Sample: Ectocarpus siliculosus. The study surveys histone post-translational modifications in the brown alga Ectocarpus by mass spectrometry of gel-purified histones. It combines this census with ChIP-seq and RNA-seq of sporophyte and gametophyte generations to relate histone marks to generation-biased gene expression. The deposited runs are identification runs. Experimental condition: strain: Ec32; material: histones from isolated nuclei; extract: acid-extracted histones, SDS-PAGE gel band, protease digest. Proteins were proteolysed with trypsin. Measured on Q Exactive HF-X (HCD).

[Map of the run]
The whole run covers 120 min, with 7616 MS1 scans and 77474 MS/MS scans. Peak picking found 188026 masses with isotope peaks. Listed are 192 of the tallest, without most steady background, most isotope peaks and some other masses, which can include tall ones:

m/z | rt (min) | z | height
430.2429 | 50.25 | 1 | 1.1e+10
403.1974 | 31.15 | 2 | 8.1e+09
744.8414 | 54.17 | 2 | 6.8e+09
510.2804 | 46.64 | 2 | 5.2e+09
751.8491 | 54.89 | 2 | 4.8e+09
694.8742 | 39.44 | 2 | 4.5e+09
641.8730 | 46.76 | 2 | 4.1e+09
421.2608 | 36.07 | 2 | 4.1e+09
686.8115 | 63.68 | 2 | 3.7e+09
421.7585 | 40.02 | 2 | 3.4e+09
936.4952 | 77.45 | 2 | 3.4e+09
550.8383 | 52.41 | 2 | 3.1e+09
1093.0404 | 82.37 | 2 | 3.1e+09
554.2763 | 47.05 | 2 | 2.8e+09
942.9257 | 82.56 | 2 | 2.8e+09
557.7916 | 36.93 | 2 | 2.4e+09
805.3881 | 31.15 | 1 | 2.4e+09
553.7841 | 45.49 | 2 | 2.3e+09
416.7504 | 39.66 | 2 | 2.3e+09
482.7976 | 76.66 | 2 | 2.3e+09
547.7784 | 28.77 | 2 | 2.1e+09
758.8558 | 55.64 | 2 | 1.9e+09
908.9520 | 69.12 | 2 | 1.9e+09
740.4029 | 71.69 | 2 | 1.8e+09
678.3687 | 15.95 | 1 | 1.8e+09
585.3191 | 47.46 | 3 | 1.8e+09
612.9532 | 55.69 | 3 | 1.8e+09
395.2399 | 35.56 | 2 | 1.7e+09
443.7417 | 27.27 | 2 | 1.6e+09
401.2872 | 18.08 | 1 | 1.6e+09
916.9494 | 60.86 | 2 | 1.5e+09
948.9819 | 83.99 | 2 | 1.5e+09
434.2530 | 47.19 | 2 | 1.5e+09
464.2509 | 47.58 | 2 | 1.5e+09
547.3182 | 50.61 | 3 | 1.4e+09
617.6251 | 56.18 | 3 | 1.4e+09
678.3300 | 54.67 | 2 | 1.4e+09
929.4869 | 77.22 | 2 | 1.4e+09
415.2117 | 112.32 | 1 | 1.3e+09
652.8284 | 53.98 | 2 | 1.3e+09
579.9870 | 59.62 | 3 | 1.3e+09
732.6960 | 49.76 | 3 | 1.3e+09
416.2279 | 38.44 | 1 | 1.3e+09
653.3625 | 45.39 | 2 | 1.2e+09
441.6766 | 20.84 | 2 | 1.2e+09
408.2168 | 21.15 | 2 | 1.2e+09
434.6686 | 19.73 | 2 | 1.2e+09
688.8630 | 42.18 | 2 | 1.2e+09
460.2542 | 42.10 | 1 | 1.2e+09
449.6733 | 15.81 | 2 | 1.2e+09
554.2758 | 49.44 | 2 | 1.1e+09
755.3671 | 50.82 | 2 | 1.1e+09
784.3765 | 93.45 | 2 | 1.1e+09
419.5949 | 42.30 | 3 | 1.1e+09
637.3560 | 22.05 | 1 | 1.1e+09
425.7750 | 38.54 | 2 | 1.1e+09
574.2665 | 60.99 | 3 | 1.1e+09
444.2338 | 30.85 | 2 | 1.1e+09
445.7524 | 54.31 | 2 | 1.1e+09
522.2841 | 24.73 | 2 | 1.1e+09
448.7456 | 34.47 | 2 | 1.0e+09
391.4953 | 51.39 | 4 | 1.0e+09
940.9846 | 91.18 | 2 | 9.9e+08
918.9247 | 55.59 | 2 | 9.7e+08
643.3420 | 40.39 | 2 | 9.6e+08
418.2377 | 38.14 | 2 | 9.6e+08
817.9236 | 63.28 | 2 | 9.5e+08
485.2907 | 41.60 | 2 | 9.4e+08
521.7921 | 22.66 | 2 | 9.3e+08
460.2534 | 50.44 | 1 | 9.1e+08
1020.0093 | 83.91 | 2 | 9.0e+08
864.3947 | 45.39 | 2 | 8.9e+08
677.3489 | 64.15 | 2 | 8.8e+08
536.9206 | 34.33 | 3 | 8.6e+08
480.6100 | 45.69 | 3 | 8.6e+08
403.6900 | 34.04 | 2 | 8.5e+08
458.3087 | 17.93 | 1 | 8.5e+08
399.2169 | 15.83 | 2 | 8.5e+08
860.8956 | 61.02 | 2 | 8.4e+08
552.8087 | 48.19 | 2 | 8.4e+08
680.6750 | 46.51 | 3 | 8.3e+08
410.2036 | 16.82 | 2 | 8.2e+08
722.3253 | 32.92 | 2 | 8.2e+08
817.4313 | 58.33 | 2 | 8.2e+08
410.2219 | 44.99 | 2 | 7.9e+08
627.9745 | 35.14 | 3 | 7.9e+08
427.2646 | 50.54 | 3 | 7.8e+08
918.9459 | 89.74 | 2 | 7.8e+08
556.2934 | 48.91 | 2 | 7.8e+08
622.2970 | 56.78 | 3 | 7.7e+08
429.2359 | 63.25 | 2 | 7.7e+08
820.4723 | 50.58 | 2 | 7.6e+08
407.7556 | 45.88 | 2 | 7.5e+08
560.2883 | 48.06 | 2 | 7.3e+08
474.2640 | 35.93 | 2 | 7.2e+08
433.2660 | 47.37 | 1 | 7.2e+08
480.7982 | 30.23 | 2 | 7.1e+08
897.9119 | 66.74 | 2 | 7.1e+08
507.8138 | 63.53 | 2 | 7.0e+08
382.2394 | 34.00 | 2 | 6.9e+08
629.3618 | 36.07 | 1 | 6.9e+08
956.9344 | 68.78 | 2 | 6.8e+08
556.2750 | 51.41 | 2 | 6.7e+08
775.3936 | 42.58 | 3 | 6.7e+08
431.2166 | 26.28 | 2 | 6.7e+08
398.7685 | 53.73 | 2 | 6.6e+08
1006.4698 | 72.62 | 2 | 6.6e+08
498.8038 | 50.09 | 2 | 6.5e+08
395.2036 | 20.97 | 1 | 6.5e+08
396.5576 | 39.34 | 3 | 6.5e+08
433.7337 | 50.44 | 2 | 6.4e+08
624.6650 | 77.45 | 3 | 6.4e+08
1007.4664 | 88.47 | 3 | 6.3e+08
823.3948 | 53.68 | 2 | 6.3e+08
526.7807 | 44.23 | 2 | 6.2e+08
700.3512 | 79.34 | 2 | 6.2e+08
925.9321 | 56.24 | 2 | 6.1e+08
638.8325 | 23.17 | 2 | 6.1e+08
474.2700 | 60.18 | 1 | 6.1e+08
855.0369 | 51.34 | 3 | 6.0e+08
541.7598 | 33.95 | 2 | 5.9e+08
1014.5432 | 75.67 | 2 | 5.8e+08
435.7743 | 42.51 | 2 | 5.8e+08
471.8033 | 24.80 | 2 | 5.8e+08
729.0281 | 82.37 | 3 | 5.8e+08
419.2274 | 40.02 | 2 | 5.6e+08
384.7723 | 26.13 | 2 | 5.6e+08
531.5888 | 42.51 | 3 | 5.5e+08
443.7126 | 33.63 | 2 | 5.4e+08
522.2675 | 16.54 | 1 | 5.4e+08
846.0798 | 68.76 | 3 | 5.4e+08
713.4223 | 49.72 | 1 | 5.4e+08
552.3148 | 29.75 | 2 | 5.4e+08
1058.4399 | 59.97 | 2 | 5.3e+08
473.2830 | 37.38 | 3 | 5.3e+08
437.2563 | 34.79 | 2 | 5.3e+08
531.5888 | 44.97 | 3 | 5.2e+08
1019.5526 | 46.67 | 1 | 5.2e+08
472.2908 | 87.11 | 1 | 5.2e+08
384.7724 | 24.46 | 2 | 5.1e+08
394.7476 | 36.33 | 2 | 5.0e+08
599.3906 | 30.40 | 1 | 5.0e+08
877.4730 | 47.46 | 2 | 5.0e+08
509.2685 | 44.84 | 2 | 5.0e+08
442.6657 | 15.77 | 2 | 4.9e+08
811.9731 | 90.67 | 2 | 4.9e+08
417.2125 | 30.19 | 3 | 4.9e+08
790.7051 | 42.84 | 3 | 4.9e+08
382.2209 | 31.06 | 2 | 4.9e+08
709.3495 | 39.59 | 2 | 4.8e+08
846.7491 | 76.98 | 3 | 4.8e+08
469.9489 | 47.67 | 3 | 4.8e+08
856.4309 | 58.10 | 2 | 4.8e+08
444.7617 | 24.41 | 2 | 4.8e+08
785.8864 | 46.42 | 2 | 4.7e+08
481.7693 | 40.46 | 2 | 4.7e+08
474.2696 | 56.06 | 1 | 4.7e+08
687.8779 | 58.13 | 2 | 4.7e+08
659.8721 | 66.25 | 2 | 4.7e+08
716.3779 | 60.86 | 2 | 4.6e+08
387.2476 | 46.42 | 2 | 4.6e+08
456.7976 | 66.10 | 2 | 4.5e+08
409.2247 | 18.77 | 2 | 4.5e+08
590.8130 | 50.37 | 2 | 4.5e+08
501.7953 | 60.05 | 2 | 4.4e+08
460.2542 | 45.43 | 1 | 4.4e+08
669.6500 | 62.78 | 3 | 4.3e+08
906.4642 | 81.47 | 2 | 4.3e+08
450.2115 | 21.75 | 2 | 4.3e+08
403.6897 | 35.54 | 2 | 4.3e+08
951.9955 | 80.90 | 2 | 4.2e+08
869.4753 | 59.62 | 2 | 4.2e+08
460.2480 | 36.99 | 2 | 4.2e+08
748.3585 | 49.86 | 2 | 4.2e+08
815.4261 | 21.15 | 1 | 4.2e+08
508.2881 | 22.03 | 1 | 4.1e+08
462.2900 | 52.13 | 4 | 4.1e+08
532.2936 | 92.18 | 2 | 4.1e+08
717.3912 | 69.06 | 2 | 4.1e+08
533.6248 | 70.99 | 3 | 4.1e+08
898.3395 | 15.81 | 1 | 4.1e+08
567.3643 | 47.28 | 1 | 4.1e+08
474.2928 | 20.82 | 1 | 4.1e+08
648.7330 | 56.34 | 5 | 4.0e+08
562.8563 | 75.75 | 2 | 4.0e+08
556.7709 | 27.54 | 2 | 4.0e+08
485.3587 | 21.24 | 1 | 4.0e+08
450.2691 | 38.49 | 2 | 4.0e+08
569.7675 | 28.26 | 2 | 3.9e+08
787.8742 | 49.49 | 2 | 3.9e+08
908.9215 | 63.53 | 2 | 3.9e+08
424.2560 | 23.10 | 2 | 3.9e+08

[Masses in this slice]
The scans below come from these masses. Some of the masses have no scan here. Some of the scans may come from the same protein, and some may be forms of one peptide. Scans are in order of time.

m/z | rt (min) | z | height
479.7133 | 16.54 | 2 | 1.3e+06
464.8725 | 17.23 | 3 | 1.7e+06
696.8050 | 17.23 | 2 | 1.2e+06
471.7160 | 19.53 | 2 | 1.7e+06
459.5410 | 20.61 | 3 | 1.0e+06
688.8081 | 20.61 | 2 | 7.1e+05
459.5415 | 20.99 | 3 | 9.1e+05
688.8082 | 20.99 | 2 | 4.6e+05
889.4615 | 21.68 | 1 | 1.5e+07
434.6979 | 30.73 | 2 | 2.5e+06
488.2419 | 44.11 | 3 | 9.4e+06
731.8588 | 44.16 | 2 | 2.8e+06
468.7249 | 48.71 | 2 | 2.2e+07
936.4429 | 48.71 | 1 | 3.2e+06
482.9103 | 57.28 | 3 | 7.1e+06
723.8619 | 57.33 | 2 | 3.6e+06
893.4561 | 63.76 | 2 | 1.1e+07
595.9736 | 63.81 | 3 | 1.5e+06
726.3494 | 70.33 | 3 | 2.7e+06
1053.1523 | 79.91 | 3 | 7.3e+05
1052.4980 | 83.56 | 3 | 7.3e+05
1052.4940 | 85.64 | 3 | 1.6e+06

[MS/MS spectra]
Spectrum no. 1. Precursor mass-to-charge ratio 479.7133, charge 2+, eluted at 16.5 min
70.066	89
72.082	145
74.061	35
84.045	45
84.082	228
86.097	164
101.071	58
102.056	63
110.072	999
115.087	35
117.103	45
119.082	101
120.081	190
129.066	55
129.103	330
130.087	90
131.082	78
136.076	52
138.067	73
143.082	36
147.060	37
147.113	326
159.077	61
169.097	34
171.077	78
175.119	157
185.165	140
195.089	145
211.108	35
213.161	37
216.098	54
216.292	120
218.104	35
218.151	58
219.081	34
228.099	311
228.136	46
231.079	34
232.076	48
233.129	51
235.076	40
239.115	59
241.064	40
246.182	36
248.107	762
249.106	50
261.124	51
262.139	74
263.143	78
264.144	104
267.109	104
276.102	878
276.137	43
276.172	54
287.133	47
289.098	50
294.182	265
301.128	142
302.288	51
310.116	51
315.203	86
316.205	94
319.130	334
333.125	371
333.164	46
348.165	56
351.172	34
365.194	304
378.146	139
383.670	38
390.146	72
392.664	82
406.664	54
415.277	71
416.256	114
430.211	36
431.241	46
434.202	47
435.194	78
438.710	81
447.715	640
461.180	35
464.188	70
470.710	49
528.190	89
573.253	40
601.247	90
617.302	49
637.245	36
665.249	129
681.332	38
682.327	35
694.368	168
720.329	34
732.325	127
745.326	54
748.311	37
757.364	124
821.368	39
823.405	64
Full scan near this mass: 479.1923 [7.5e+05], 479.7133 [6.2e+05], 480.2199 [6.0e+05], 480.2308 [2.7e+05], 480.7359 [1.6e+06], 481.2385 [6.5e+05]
Fragment matches: y1 at 147.113, y2 at 294.182, y3 at 431.241, y7 at 821.368, b2 at 195.089, b3 at 310.116, b5 at 528.190, b6 at 665.249, b6++ at 333.125, b7++ at 406.664, y1-H2O at 129.103, y1-NH3 at 130.087, y2-H2O at 276.172, y7-CH4SO at 757.364, b5-CH4SO at 464.188, b6-CH4SO at 601.247, p-CH4SO++ at 447.715, p-H2O++ at 470.710, imm(K-NH3) at 84.082, imm(H) at 110.072, imm(F) at 120.081
Ranked matches:
1) HGDM(+15.99)AHFK	99%
Source protein: Aminomethyltransferase (Esi_0046_0033, D7G1U3)

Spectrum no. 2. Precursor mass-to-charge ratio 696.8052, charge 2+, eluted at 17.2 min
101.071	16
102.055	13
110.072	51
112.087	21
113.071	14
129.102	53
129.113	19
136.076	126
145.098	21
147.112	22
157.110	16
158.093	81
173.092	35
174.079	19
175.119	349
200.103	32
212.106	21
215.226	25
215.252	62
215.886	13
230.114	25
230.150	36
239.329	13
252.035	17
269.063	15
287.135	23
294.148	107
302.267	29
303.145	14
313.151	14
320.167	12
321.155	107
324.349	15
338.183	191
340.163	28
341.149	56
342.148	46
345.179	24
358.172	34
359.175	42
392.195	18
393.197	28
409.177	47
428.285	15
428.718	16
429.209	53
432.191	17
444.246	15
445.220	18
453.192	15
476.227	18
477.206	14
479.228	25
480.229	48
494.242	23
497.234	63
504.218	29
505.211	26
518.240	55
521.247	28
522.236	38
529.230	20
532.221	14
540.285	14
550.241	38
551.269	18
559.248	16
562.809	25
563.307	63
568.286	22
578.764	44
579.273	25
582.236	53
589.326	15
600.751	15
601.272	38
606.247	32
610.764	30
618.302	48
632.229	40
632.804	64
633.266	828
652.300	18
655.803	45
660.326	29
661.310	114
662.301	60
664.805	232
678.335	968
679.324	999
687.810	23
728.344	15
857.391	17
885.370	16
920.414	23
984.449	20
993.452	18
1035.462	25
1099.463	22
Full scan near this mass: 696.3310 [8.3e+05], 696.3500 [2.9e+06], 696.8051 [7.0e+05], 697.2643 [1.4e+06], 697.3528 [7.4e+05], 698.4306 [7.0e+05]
Fragment matches: y1 at 147.112, y2 at 294.148, y3 at 409.177, y7 at 920.414, y8++ at 529.230, y9++ at 610.764, b2 at 173.092, b5 at 601.272, b7 at 885.370, b8 at 984.449, b9 at 1099.463, b9++ at 550.241, y1-H2O at 129.102, y2-CH4SO at 230.150, y3-CH4SO at 345.179, y4-CH4SO at 444.246, y6-CH4SO at 728.344, y8-CH4SO++ at 497.234, y9-CH4SO++ at 578.764, b9-CH4SO at 1035.462, a2 at 145.098, p-CH4SO++ at 664.805, p-H2O++ at 687.810, imm(Q) at 101.071, imm(H) at 110.072, imm(Y) at 136.076
Ranked matches:
1) TAYHQM(+15.99)HVDM(+15.99)K	90%
Source protein: Aminomethyltransferase (Esi_0046_0033, D7G1U3)

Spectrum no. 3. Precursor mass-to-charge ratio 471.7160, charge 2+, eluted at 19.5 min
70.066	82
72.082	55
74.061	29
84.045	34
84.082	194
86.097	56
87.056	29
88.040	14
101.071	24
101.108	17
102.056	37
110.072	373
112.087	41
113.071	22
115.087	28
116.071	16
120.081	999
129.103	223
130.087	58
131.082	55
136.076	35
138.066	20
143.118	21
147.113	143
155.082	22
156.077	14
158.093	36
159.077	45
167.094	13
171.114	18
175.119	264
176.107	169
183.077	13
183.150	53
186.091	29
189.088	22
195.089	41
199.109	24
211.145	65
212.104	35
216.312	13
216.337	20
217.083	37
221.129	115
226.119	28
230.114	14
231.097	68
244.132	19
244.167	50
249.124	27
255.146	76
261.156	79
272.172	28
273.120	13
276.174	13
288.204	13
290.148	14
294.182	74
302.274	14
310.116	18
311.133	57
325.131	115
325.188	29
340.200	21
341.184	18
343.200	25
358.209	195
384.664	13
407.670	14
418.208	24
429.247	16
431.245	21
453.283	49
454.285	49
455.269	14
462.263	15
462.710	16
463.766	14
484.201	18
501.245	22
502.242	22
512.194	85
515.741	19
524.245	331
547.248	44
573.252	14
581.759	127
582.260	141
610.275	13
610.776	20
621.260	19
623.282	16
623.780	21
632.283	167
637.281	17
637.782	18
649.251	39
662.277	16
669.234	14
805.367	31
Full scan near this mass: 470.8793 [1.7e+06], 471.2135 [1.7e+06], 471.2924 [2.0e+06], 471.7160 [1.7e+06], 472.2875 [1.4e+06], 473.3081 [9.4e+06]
Relative to scan 1, the neutral mass is about 15.99 Da lighter. Shared peaks include that scan's b2, b3, y1, y2 and y3. Moved by the same mass, divided by the ion's charge: scan 1's b5 to 512.194, b6 to 649.251, b6++ to 325.131, y7 to 805.367.
Fragment matches: y1 at 147.113, y2 at 294.182, y3 at 431.245, y7 at 805.367, b2 at 195.089, b3 at 310.116, b5 at 512.194, b6 at 649.251, b6++ at 325.131, y1-H2O at 129.103, y1-NH3 at 130.087, y2-H2O at 276.174, a2 at 167.094, a5 at 484.201, a6 at 621.260, p-H2O++ at 462.710, imm(K-NH3) at 84.082, imm(D) at 88.040, imm(K) at 101.108, imm(H) at 110.072, imm(F) at 120.081
Ranked matches:
1) HGDMAHFK	99%
Source protein: Aminomethyltransferase (Esi_0046_0033, D7G1U3)

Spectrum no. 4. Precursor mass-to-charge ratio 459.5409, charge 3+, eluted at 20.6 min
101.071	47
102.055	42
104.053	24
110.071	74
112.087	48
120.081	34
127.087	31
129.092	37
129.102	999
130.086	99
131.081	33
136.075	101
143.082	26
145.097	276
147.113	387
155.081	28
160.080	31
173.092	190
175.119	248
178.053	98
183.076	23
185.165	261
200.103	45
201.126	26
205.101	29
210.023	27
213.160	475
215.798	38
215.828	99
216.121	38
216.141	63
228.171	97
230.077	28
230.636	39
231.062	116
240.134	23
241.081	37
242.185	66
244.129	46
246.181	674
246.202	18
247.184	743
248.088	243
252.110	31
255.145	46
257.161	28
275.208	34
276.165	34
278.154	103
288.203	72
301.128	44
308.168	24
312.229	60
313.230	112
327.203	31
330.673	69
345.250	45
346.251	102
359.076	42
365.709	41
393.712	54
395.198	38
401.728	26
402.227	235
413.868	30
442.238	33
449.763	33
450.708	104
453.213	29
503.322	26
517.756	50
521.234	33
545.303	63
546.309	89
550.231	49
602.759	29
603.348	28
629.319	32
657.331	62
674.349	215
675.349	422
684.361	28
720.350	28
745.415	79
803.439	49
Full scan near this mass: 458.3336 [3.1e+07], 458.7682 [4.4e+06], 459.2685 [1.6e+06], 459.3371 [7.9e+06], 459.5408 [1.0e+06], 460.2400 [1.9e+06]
Against scan 2, this peptide measures about 15.99 Da lighter. Recurring here: that scan's b2, b9++ and y1. Moved by the same mass, divided by the ion's charge: scan 2's y2 to 278.154, y8++ to 521.234, y9++ to 602.759.
Fragment matches: y1 at 147.113, y2 at 278.154, y8++ at 521.234, y9++ at 602.759, b2 at 173.092, b9++ at 550.231, y1-H2O at 129.102, y1-NH3 at 130.086, b2-H2O at 155.081, a2 at 145.097, imm(Q) at 101.071, imm(M) at 104.053, imm(H) at 110.071, imm(Y) at 136.075
Ranked matches:
1) TAYHQM(+15.99)HVDMK	98%
Source protein: Aminomethyltransferase (Esi_0046_0033, D7G1U3)

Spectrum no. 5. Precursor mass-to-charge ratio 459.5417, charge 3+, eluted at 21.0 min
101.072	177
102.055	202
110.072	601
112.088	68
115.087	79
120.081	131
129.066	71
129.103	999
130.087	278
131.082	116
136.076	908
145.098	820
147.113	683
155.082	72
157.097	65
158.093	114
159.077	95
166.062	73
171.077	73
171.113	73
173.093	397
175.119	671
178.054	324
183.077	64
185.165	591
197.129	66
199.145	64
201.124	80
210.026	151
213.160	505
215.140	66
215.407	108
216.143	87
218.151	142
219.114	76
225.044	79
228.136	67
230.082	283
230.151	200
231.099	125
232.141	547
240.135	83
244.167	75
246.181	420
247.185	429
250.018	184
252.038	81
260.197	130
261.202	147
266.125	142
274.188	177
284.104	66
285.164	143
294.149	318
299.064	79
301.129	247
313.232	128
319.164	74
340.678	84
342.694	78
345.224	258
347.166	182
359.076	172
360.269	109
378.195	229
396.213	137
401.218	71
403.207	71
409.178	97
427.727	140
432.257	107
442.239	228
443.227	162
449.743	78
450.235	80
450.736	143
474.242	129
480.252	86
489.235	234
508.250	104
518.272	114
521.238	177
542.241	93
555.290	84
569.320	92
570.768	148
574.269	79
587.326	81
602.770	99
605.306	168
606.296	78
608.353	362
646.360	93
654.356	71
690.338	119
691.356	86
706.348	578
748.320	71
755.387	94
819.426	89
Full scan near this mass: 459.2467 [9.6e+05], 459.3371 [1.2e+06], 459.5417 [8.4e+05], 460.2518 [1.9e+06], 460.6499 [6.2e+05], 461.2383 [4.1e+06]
Same precursor as scan 4 and at about the same time. A modification may sit on another residue here, which would move the fragments between the two sites. Shared peaks include that scan's b2, y1, y8++ and y9++.
Fragment matches: y1 at 147.113, y2 at 294.149, y3 at 409.178, y4 at 508.250, y8++ at 521.238, y9++ at 602.770, b2 at 173.093, b9++ at 542.241, y1-H2O at 129.103, y1-NH3 at 130.087, y2-CH4SO at 230.151, y8-CH4SO++ at 489.235, y9-CH4SO++ at 570.768, b2-H2O at 155.082, a2 at 145.098, imm(Q) at 101.072, imm(H) at 110.072, imm(Y) at 136.076
Ranked matches:
1) TAYHQMHVDM(+15.99)K	99%
Source protein: Aminomethyltransferase (Esi_0046_0033, D7G1U3)

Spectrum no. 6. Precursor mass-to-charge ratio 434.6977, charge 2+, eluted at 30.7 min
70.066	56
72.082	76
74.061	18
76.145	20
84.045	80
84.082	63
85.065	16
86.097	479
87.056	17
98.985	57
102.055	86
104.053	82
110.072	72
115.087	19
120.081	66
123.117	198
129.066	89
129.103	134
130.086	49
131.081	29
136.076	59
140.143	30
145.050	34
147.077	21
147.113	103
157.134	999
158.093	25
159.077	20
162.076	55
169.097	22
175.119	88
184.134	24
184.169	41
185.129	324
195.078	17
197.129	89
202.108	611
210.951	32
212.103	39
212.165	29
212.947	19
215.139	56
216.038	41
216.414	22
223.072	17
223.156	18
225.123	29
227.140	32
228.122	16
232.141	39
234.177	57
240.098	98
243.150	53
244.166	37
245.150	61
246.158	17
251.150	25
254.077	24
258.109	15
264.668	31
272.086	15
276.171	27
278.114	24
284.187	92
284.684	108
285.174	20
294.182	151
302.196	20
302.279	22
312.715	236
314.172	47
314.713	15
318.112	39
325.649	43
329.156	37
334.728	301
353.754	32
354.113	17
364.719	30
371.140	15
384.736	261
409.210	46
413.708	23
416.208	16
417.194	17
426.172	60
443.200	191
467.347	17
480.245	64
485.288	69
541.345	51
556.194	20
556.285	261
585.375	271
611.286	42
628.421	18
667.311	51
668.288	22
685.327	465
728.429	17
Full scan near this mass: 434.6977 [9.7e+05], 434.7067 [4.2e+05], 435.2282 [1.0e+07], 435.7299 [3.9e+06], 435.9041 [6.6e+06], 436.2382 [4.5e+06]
Fragment matches: y1 at 147.113, y2 at 294.182, y3 at 409.210, y4 at 480.245, y5 at 611.286, b2 at 258.109, y1-H2O at 129.103, y1-NH3 at 130.086, y2-H2O at 276.171, b2-H2O at 240.098, b3-H2O at 371.140, a1 at 102.055, imm(E-H2O) at 84.045, imm(K-NH3) at 84.082, imm(M) at 104.053, imm(F) at 120.081
Ranked matches:
1) EQMADFK	90%
Source protein: Aminomethyltransferase (Esi_0046_0033, D7G1U3)

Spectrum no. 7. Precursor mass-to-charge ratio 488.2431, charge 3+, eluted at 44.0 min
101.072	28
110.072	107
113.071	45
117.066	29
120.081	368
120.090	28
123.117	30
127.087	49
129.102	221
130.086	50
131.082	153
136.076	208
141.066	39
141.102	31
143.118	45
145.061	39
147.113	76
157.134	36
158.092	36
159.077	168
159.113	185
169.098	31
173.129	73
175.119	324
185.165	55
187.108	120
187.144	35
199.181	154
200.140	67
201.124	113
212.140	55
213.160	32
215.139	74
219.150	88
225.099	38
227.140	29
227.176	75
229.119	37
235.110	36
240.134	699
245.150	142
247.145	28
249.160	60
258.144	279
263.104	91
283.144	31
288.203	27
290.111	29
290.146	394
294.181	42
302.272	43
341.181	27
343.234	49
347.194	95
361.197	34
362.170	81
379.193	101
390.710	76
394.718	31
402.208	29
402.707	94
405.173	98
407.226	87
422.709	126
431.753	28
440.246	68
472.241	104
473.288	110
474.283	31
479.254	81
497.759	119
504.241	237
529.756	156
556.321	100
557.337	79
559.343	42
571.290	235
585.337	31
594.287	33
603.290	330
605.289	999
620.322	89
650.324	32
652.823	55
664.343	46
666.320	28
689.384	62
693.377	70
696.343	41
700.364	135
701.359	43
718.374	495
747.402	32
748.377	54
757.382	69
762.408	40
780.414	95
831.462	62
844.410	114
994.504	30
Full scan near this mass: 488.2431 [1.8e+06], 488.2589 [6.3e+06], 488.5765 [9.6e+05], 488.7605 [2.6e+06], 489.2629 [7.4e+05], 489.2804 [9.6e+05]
Fragment matches: y1 at 175.119, y2 at 288.203, y4 at 473.288, y5 at 620.322, y6 at 757.382, y6++ at 379.193, y7 at 844.410, y7++ at 422.709, y8++ at 472.241, y9++ at 529.756, y10++ at 603.290, y11++ at 652.823, y12++ at 696.343, b2 at 159.077, b3 at 258.144, y1-NH3 at 158.092, y5-CH4SO at 556.321, y6-CH4SO at 693.377, y6-CH4SO++ at 347.194, y7-CH4SO at 780.414, y7-CH4SO++ at 390.710, y8-CH4SO++ at 440.246, y9-CH4SO at 994.504, y9-CH4SO++ at 497.759, y10-CH4SO++ at 571.290, y10-H2O++ at 594.287, y12-CH4SO++ at 664.343, b2-H2O at 141.066, b3-H2O at 240.134, a2 at 131.082, int(VFD) at 362.170, imm(Q) at 101.072, imm(H) at 110.072, imm(F) at 120.081
Ranked matches:
1) ASVFDVSHM(+15.99)GQIR	99%
Source protein: Aminomethyltransferase (Esi_0046_0033, D7G1U3)
Probable co-eluting peptide: GSLLTVDDR (2+), giving b2 at 145.061, y2 at 290.146, y3 at 405.173, y4 at 504.241, y5 at 605.289, y6 at 718.374, y7 at 831.462

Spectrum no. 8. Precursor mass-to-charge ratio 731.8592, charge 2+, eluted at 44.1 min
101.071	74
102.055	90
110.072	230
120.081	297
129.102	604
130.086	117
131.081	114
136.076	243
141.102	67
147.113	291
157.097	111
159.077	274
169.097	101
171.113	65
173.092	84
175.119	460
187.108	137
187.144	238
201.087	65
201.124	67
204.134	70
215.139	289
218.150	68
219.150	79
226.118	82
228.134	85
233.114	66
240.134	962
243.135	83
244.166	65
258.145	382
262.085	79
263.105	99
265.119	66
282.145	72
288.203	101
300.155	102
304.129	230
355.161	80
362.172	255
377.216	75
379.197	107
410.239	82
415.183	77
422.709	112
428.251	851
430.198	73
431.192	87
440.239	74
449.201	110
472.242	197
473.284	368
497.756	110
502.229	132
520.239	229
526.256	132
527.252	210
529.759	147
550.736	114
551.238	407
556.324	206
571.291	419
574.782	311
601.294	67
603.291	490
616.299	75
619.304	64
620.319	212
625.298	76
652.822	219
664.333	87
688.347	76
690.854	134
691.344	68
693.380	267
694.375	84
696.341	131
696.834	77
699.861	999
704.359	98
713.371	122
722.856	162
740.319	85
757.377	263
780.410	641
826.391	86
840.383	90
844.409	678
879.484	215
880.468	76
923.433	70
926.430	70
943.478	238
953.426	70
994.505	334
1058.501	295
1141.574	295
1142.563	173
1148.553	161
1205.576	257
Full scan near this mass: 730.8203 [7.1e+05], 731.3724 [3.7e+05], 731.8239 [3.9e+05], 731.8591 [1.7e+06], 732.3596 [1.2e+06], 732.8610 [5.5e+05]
Same neutral mass as scan 7, in a different charge state and at about the same time. Shared peaks include scan 7's y6, y7, y7++, y8++, y9++, y10++, y11++ and y12++.
Fragment matches: y1 at 175.119, y2 at 288.203, y4 at 473.284, y5 at 620.319, y6 at 757.377, y7 at 844.409, y7++ at 422.709, y8 at 943.478, y8++ at 472.242, y9 at 1058.501, y9++ at 529.759, y10 at 1205.576, y10++ at 603.291, y11++ at 652.822, y12++ at 696.341, b2 at 159.077, b3 at 258.145, b5 at 520.239, b6 at 619.304, y5-CH4SO at 556.324, y6-CH4SO at 693.380, y7-CH4SO at 780.410, y8-CH4SO at 879.484, y9-CH4SO at 994.505, y9-CH4SO++ at 497.756, y10-CH4SO at 1141.574, y10-CH4SO++ at 571.291, b3-H2O at 240.134, b5-H2O at 502.229, b6-H2O at 601.294, a2 at 131.081, p-CH4SO++ at 699.861, p-H2O++ at 722.856, int(VFD) at 362.172, int(SVFD) at 449.201, imm(Q) at 101.071, imm(H) at 110.072, imm(F) at 120.081
Ranked matches:
1) ASVFDVSHM(+15.99)GQIR	99%
Source protein: Aminomethyltransferase (Esi_0046_0033, D7G1U3)

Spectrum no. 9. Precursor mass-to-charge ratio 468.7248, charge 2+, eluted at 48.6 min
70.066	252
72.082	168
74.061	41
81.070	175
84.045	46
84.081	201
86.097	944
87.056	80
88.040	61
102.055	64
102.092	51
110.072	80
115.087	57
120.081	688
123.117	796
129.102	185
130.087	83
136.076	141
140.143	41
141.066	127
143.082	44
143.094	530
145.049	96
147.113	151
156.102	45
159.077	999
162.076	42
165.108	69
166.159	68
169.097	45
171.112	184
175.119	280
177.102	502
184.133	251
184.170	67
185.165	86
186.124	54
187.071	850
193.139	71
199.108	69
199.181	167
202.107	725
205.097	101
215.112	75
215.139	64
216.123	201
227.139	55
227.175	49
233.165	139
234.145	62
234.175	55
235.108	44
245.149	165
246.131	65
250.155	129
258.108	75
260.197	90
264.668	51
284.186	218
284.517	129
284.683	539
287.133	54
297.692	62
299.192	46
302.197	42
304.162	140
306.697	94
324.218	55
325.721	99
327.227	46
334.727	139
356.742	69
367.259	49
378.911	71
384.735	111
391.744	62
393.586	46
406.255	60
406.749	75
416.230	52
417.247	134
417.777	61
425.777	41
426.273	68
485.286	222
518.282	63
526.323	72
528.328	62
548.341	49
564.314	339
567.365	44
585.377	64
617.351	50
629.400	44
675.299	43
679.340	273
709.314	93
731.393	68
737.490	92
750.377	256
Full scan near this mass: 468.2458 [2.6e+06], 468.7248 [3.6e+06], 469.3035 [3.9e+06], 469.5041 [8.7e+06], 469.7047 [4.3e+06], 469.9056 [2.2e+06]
Fragment matches: y1 at 175.119, y2 at 304.162, y3 at 417.247, y4 at 564.314, y5 at 679.340, y6 at 750.377, b2 at 187.071, b3 at 258.108, y2-NH3 at 287.133, a1 at 88.040, a2 at 159.077, imm(E-H2O) at 84.045, imm(L/I) at 86.097, imm(E) at 102.055, imm(F) at 120.081
Ranked matches:
1) DAADFIER	99%
Source protein: Aminomethyltransferase (Esi_0046_0033, D7G1U3)

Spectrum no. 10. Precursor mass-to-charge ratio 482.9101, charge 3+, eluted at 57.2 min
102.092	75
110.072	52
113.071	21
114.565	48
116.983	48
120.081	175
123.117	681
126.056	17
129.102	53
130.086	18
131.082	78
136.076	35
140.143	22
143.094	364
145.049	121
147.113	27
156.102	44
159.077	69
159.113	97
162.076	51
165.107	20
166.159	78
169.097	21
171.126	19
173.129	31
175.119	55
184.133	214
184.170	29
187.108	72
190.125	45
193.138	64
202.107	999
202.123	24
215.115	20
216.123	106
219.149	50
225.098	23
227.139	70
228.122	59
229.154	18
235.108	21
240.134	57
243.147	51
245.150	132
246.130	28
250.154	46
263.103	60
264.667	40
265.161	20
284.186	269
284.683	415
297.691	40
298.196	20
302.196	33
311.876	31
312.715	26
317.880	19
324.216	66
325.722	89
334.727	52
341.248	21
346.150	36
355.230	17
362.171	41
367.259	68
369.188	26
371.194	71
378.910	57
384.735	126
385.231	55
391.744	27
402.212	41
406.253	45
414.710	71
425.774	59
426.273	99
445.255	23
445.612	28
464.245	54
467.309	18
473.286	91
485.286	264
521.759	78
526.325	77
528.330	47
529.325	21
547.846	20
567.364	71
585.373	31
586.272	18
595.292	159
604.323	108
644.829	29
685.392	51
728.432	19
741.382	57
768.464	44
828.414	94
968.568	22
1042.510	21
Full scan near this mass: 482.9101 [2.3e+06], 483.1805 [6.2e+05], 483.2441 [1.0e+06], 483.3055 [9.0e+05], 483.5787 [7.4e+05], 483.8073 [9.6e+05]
Against scan 8, the neutral mass is about 16.00 Da lighter. The peaks in common include scan 8's b2, y1 and y4. Shifted by that mass, divided by the ion's charge: that scan's y5 to 604.323, y6 to 741.382, y7 to 828.414, y7++ to 414.710, y8++ to 464.245.
Fragment matches: y1 at 175.119, y4 at 473.286, y5 at 604.323, y6 at 741.382, y6++ at 371.194, y7 at 828.414, y7++ at 414.710, y8++ at 464.245, y9 at 1042.510, y9++ at 521.759, y10++ at 595.292, y11++ at 644.829, b2 at 159.077, b3-H2O at 240.134, a2 at 131.082, imm(H) at 110.072, imm(F) at 120.081
Ranked matches:
1) ASVFDVSHMGQIR	99%
Source protein: Aminomethyltransferase (Esi_0046_0033, D7G1U3)

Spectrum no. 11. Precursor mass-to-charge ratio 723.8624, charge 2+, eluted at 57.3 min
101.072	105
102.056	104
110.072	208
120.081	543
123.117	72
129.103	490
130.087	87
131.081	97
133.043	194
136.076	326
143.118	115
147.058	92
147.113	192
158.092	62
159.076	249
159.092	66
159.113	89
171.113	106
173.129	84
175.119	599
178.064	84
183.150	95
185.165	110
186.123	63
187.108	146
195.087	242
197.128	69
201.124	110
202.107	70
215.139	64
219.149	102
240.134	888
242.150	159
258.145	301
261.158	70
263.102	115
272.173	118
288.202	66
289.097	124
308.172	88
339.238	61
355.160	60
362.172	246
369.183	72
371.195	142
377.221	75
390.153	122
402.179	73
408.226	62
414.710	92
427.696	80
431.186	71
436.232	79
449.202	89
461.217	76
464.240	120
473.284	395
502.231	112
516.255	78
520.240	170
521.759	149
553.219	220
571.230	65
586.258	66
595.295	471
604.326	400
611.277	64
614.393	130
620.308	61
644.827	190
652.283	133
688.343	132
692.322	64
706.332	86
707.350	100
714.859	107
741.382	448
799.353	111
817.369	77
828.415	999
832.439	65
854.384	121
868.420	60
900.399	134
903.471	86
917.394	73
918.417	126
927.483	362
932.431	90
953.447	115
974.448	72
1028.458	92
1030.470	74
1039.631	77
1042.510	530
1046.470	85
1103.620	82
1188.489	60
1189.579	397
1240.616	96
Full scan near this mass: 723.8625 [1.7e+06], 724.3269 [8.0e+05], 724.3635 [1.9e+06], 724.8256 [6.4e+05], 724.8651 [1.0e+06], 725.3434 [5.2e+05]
Same neutral mass as scan 10, in a different charge state and at about the same time. Recurring here: that scan's y6++, y7, y7++, y8++, y9, y9++, y10++ and y11++.
Fragment matches: y1 at 175.119, y2 at 288.202, y4 at 473.284, y5 at 604.326, y6 at 741.382, y6++ at 371.195, y7 at 828.415, y7++ at 414.710, y8 at 927.483, y8++ at 464.240, y9 at 1042.510, y9++ at 521.759, y10 at 1189.579, y10++ at 595.295, y11++ at 644.827, y12++ at 688.343, b2 at 159.076, b3 at 258.145, b5 at 520.240, b9 at 974.448, y1-NH3 at 158.092, b3-H2O at 240.134, b5-H2O at 502.231, a2 at 131.081, p-H2O++ at 714.859, int(SV-CO) at 159.113, int(SV) at 187.108, int(QI) at 242.150, int(FD) at 263.102, int(VFD) at 362.172, int(SVFD) at 449.202, imm(Q) at 101.072, imm(H) at 110.072, imm(F) at 120.081
Ranked matches:
1) ASVFDVSHMGQIR	99%
Source protein: Aminomethyltransferase (Esi_0046_0033, D7G1U3)

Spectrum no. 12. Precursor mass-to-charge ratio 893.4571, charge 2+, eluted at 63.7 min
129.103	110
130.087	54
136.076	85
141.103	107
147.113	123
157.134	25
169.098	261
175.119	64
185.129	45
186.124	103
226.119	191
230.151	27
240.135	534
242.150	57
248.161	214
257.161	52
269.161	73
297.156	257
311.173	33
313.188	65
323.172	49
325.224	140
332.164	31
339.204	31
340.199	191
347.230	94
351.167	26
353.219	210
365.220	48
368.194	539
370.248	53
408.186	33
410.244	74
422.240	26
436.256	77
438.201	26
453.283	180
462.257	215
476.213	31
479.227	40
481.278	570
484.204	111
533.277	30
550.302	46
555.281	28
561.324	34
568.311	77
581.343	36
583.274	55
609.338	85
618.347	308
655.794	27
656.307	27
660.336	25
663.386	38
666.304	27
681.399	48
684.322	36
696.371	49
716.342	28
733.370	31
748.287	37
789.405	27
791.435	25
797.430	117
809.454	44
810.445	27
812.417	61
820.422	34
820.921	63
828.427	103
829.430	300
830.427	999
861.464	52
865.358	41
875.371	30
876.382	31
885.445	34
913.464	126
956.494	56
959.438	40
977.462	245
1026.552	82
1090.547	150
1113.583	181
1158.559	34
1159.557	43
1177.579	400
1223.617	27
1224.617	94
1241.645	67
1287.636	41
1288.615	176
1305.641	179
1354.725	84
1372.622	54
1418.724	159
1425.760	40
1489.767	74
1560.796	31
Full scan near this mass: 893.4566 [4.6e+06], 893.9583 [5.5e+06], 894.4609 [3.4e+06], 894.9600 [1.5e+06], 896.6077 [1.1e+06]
Fragment matches: y1 at 147.113, y2 at 248.161, y3 at 347.230, y4 at 462.257, y5 at 561.324, y6 at 618.347, y7 at 733.370, y8 at 830.427, y9 at 977.462, y10 at 1090.547, y11 at 1177.579, y12 at 1305.641, y13 at 1418.724, y14 at 1489.767, y15 at 1560.796, y16++ at 829.430, b3 at 226.119, b4 at 297.156, b5 at 368.194, b6 at 481.278, b7 at 609.338, b8 at 696.371, b9 at 809.454, b10 at 956.494, y1-H2O at 129.103, y1-NH3 at 130.087, y2-H2O at 230.151, y7-NH3 at 716.342, y8-H2O at 812.417, y9-CH4SO at 913.464, y10-CH4SO at 1026.552, y11-CH4SO at 1113.583, y12-CH4SO at 1241.645, y12-H2O at 1287.636, y12-NH3 at 1288.615, y13-CH4SO at 1354.725, y14-CH4SO at 1425.760, y16-CH4SO++ at 797.430, y16-H2O++ at 820.422, y16-NH3++ at 820.921, b9-H2O at 791.435, a4 at 269.161, a5 at 340.199, a6 at 453.283, a7 at 581.343, p-CH4SO++ at 861.464, int(AP-CO) at 141.103, int(AL-CO) at 157.134, int(AP) at 169.098, int(AL) at 185.129, int(APA) at 240.135, int(LQ) at 242.150, int(APAA) at 311.173, int(ALQ) at 313.188, int(PAAL) at 353.219, int(PDGVD) at 484.204, int(PAALQS) at 568.311, int(PDGVDV) at 583.274
Ranked matches:
1) GAPAALQSLM(+15.99)PDGVDVTK	99%
Source protein: Aminomethyltransferase (Esi_0046_0033, D7G1U3)

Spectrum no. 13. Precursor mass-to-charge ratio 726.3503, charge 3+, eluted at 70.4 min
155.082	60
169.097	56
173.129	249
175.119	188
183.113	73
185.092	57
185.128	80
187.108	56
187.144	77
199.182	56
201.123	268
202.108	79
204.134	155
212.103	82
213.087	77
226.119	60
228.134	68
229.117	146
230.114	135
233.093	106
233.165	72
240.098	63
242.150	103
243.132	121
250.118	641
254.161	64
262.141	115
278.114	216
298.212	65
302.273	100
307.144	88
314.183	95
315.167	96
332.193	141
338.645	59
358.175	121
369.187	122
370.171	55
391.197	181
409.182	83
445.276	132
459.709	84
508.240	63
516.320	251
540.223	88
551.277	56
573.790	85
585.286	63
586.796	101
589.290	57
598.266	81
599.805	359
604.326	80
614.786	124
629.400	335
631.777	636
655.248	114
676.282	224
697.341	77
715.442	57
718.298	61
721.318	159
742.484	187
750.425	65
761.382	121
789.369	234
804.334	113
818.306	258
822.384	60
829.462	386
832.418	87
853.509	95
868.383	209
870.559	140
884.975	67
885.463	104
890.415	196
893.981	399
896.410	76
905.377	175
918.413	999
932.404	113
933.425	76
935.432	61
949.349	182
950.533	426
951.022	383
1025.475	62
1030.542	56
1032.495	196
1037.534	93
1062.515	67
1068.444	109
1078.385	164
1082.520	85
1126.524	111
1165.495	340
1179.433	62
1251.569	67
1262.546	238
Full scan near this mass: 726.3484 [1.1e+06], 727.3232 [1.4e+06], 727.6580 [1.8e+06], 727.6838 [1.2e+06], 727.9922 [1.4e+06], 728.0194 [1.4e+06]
Fragment matches: y2 at 204.134, y3 at 332.193, y4 at 445.276, y5 at 516.320, y6 at 629.400, y7 at 742.484, b4 at 409.182, b5 at 540.223, b6 at 655.248, b7 at 818.306, b8 at 949.349, b9 at 1078.385, b10 at 1179.433, b12++ at 718.298, y2-NH3 at 187.108, y3-H2O at 314.183, y3-NH3 at 315.167, y8-NH3 at 853.509
Ranked matches:
1) GDVHMDYMETQQLLALQGK	99%
Source protein: Aminomethyltransferase (Esi_0046_0033, D7G1U3)

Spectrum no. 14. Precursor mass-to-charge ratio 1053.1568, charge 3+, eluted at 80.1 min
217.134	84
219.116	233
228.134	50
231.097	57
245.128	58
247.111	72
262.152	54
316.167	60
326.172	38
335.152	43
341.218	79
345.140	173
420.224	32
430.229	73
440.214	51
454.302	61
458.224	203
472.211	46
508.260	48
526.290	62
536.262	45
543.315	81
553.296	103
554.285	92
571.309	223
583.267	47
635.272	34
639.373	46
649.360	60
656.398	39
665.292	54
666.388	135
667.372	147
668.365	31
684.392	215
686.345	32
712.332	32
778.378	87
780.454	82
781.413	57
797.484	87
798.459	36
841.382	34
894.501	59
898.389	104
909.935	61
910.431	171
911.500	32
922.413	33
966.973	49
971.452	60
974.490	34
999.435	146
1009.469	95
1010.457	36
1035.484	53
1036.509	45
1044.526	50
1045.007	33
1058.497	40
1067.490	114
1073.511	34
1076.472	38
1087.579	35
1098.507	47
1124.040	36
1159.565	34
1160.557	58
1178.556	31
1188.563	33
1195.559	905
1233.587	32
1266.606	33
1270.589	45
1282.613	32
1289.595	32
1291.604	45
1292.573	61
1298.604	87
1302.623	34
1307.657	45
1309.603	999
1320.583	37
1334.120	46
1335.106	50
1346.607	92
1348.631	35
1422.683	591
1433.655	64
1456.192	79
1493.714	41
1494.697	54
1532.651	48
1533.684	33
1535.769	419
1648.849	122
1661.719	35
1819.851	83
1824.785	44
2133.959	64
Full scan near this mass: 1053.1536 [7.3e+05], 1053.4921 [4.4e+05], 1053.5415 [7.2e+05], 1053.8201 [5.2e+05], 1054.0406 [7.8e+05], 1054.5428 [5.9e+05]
Fragment matches: y2 at 335.152, y3 at 472.211, y5 at 686.345, y8 at 1076.472, y11 at 1289.595, y12 at 1346.607, y14 at 1532.651, y15 at 1661.719, y16 at 1824.785, y19 at 2133.959, y19++ at 1067.490, y20++ at 1124.040, y21++ at 1188.563, y23++ at 1298.604, y24++ at 1334.120, y26++ at 1456.192, b2 at 247.111, y12-CH4SO at 1282.613, y12-NH3++ at 665.292, y18-NH3++ at 1010.457, y19-H2O++ at 1058.497, y23-CH4SO++ at 1266.606, a2 at 219.116, a3 at 316.167
Ranked matches:
1) M(+15.99)VPFAGYELPVLYEGEGGGVM(+15.99)NETLHC(+57.02)R	90%
Source protein: Aminomethyltransferase (Esi_0046_0033, D7G1U3)

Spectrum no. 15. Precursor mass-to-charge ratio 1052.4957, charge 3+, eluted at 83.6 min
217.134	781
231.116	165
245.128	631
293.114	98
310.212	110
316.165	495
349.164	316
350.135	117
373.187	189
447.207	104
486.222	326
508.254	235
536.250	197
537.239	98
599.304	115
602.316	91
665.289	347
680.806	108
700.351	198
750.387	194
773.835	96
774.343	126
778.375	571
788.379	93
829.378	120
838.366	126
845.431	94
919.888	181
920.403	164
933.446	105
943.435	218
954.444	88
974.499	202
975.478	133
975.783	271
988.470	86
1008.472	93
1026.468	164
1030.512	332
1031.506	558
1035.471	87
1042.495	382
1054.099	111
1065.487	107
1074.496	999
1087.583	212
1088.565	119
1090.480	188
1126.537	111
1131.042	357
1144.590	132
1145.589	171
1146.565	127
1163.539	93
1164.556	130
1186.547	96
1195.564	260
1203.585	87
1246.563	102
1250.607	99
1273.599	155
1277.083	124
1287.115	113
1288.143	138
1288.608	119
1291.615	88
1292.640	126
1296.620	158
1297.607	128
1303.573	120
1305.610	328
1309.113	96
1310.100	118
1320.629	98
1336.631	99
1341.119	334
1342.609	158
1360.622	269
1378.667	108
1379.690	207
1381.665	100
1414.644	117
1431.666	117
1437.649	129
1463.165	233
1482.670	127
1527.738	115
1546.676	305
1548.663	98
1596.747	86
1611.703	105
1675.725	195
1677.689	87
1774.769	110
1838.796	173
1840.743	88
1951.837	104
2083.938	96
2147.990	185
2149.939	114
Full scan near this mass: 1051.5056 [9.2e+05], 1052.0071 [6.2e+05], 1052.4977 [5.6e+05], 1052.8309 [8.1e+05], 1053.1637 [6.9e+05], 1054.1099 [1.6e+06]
Fragment matches: y2 at 349.164, y3 at 486.222, y4 at 599.304, y5 at 700.351, y7 at 943.435, y8 at 1090.480, y10 at 1246.563, y11 at 1303.573, y12 at 1360.622, y12++ at 680.806, y14 at 1546.676, y14++ at 773.835, y15 at 1675.725, y15++ at 838.366, y16 at 1838.796, y16++ at 919.888, y17 at 1951.837, y19 at 2147.990, y19++ at 1074.496, y20++ at 1131.042, y21++ at 1195.564, y22++ at 1277.083, y23++ at 1305.610, y24++ at 1341.119, y25++ at 1414.644, y26++ at 1463.165, y26+++ at 975.783, b2 at 231.116, b9 at 1008.472, y8-NH3++ at 537.239, y12-H2O at 1342.609, y14-CH4SO at 1482.670, y15-CH4SO at 1611.703, y16-CH4SO at 1774.769, y19-CH4SO++ at 1042.495, y19-H2O++ at 1065.487, y21-H2O++ at 1186.547, y23-CH4SO++ at 1273.599, y23-H2O++ at 1296.620, y24-CH4SO++ at 1309.113, int(LPV) at 310.212, int(PFA) at 316.165, int(GYE) at 350.135, int(PFAG) at 373.187, int(PFAGY) at 536.250, int(PVLYE) at 602.316, int(PFAGYE) at 665.289, y14++ isotope at 774.343
Ranked matches:
1) MVPFAGYELPVLYEGEGGGVM(+15.99)NETLHC(+57.02)R(+14.02)	90%
Source protein: Aminomethyltransferase (Esi_0046_0033, D7G1U3)

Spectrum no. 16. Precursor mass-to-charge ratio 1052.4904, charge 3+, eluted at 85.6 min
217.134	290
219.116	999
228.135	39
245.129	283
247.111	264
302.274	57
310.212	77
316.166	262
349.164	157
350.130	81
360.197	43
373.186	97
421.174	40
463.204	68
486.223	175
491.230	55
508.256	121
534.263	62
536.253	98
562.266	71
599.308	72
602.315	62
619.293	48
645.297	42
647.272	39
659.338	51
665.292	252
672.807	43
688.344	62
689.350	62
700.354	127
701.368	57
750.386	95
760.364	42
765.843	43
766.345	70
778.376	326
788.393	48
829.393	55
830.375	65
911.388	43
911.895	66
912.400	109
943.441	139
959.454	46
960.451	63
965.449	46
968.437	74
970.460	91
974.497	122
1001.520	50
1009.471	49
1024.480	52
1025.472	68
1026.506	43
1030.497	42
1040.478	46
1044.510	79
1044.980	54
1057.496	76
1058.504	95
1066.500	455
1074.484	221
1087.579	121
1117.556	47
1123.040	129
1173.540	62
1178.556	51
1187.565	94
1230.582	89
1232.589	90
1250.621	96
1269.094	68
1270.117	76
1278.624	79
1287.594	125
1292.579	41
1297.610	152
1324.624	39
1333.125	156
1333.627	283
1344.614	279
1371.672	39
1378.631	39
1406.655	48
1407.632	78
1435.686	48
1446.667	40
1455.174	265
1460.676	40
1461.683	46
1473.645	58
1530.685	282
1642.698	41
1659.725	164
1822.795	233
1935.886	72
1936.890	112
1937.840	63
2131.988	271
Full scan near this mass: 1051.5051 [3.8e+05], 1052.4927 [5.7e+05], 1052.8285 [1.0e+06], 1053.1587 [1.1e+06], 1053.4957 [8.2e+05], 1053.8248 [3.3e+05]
Same precursor as scan 15, but 2 min later. A modification may sit on another residue here, which would move the fragments between the two sites. The peaks in common include that scan's y2, y3, y4, y5 and y7.
Fragment matches: y2 at 349.164, y3 at 486.223, y4 at 599.308, y5 at 700.354, y6 at 829.393, y7 at 943.441, y8 at 1074.484, y9 at 1173.540, y10 at 1230.582, y11 at 1287.594, y12 at 1344.614, y12++ at 672.807, y13 at 1473.645, y14 at 1530.685, y14++ at 765.843, y15 at 1659.725, y15++ at 830.375, y16 at 1822.795, y16++ at 911.895, y17 at 1935.886, y17++ at 968.437, y19 at 2131.988, y19++ at 1066.500, y20++ at 1123.040, y21++ at 1187.565, y22++ at 1269.094, y23++ at 1297.610, y24++ at 1333.125, y25++ at 1406.655, y26++ at 1455.174, y26+++ at 970.460, b2 at 247.111, b4 at 491.230, b5 at 562.266, b6 at 619.293, b8 at 911.388, b9 at 1024.480, y15-NH3 at 1642.698, y18-NH3++ at 1009.471, y19-H2O++ at 1057.496, y21-H2O++ at 1178.556, y24-NH3++ at 1324.624, y26-NH3++ at 1446.667, a2 at 219.116, a3 at 316.166, int(PF-CO) at 217.134, int(PF) at 245.129, int(LPV) at 310.212, int(PFAG) at 373.186, int(AGYE) at 421.174, int(PFAGY) at 536.253, int(PVLYE) at 602.315, int(PVLYEG) at 659.338, int(PFAGYE) at 665.292, y14++ isotope at 766.345, y16++ isotope at 912.400, y24++ isotope at 1333.627, y17 isotope at 1936.890
Ranked matches:
1) M(+15.99)VPFAGYELPVLYEGEGGGVMNETLHC(+57.02)R(+14.02)	90%
Source protein: Aminomethyltransferase (Esi_0046_0033, D7G1U3)

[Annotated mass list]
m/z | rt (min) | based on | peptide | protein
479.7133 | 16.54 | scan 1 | HGDM(+15.99)AHFK | Aminomethyltransferase (D7G1U3)
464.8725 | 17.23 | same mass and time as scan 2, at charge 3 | TAYHQM(+15.99)HVDM(+15.99)K | Aminomethyltransferase (D7G1U3)
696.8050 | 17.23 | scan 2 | TAYHQM(+15.99)HVDM(+15.99)K | Aminomethyltransferase (D7G1U3)
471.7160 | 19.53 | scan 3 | HGDMAHFK | Aminomethyltransferase (D7G1U3)
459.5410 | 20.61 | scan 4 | TAYHQM(+15.99)HVDMK | Aminomethyltransferase (D7G1U3)
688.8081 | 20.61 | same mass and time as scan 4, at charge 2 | TAYHQM(+15.99)HVDMK | Aminomethyltransferase (D7G1U3)
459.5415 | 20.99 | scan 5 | TAYHQMHVDM(+15.99)K | Aminomethyltransferase (D7G1U3)
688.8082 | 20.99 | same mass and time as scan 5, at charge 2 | TAYHQMHVDM(+15.99)K | Aminomethyltransferase (D7G1U3)
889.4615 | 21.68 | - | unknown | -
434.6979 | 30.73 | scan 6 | EQMADFK | Aminomethyltransferase (D7G1U3)
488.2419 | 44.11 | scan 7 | ASVFDVSHM(+15.99)GQIR | Aminomethyltransferase (D7G1U3)
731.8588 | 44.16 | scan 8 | ASVFDVSHM(+15.99)GQIR | Aminomethyltransferase (D7G1U3)
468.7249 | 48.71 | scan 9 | DAADFIER | Aminomethyltransferase (D7G1U3)
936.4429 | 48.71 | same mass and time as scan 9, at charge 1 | DAADFIER | Aminomethyltransferase (D7G1U3)
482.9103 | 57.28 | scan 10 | ASVFDVSHMGQIR | Aminomethyltransferase (D7G1U3)
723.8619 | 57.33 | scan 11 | ASVFDVSHMGQIR | Aminomethyltransferase (D7G1U3)
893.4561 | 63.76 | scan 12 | GAPAALQSLM(+15.99)PDGVDVTK | Aminomethyltransferase (D7G1U3)
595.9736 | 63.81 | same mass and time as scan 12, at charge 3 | GAPAALQSLM(+15.99)PDGVDVTK | Aminomethyltransferase (D7G1U3)
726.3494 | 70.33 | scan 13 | GDVHMDYMETQQLLALQGK | Aminomethyltransferase (D7G1U3)
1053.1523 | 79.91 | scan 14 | M(+15.99)VPFAGYELPVLYEGEGGGVM(+15.99)NETLHC(+57.02)R | Aminomethyltransferase (D7G1U3)
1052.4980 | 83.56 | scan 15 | MVPFAGYELPVLYEGEGGGVM(+15.99)NETLHC(+57.02)R(+14.02) | Aminomethyltransferase (D7G1U3)
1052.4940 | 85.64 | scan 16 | M(+15.99)VPFAGYELPVLYEGEGGGVMNETLHC(+57.02)R(+14.02) | Aminomethyltransferase (D7G1U3)

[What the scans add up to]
- Scans 1, 2, 3, 4, 5, 6, 7, 8, 9, 10, 11, 12, 13, 14, 15 and 16: 8 peptides of Aminomethyltransferase (Esi_0046_0033, D7G1U3). These scans cover residues 43-53, 56-83, 88-100, 105-112 and 161-212 of its 419 residues.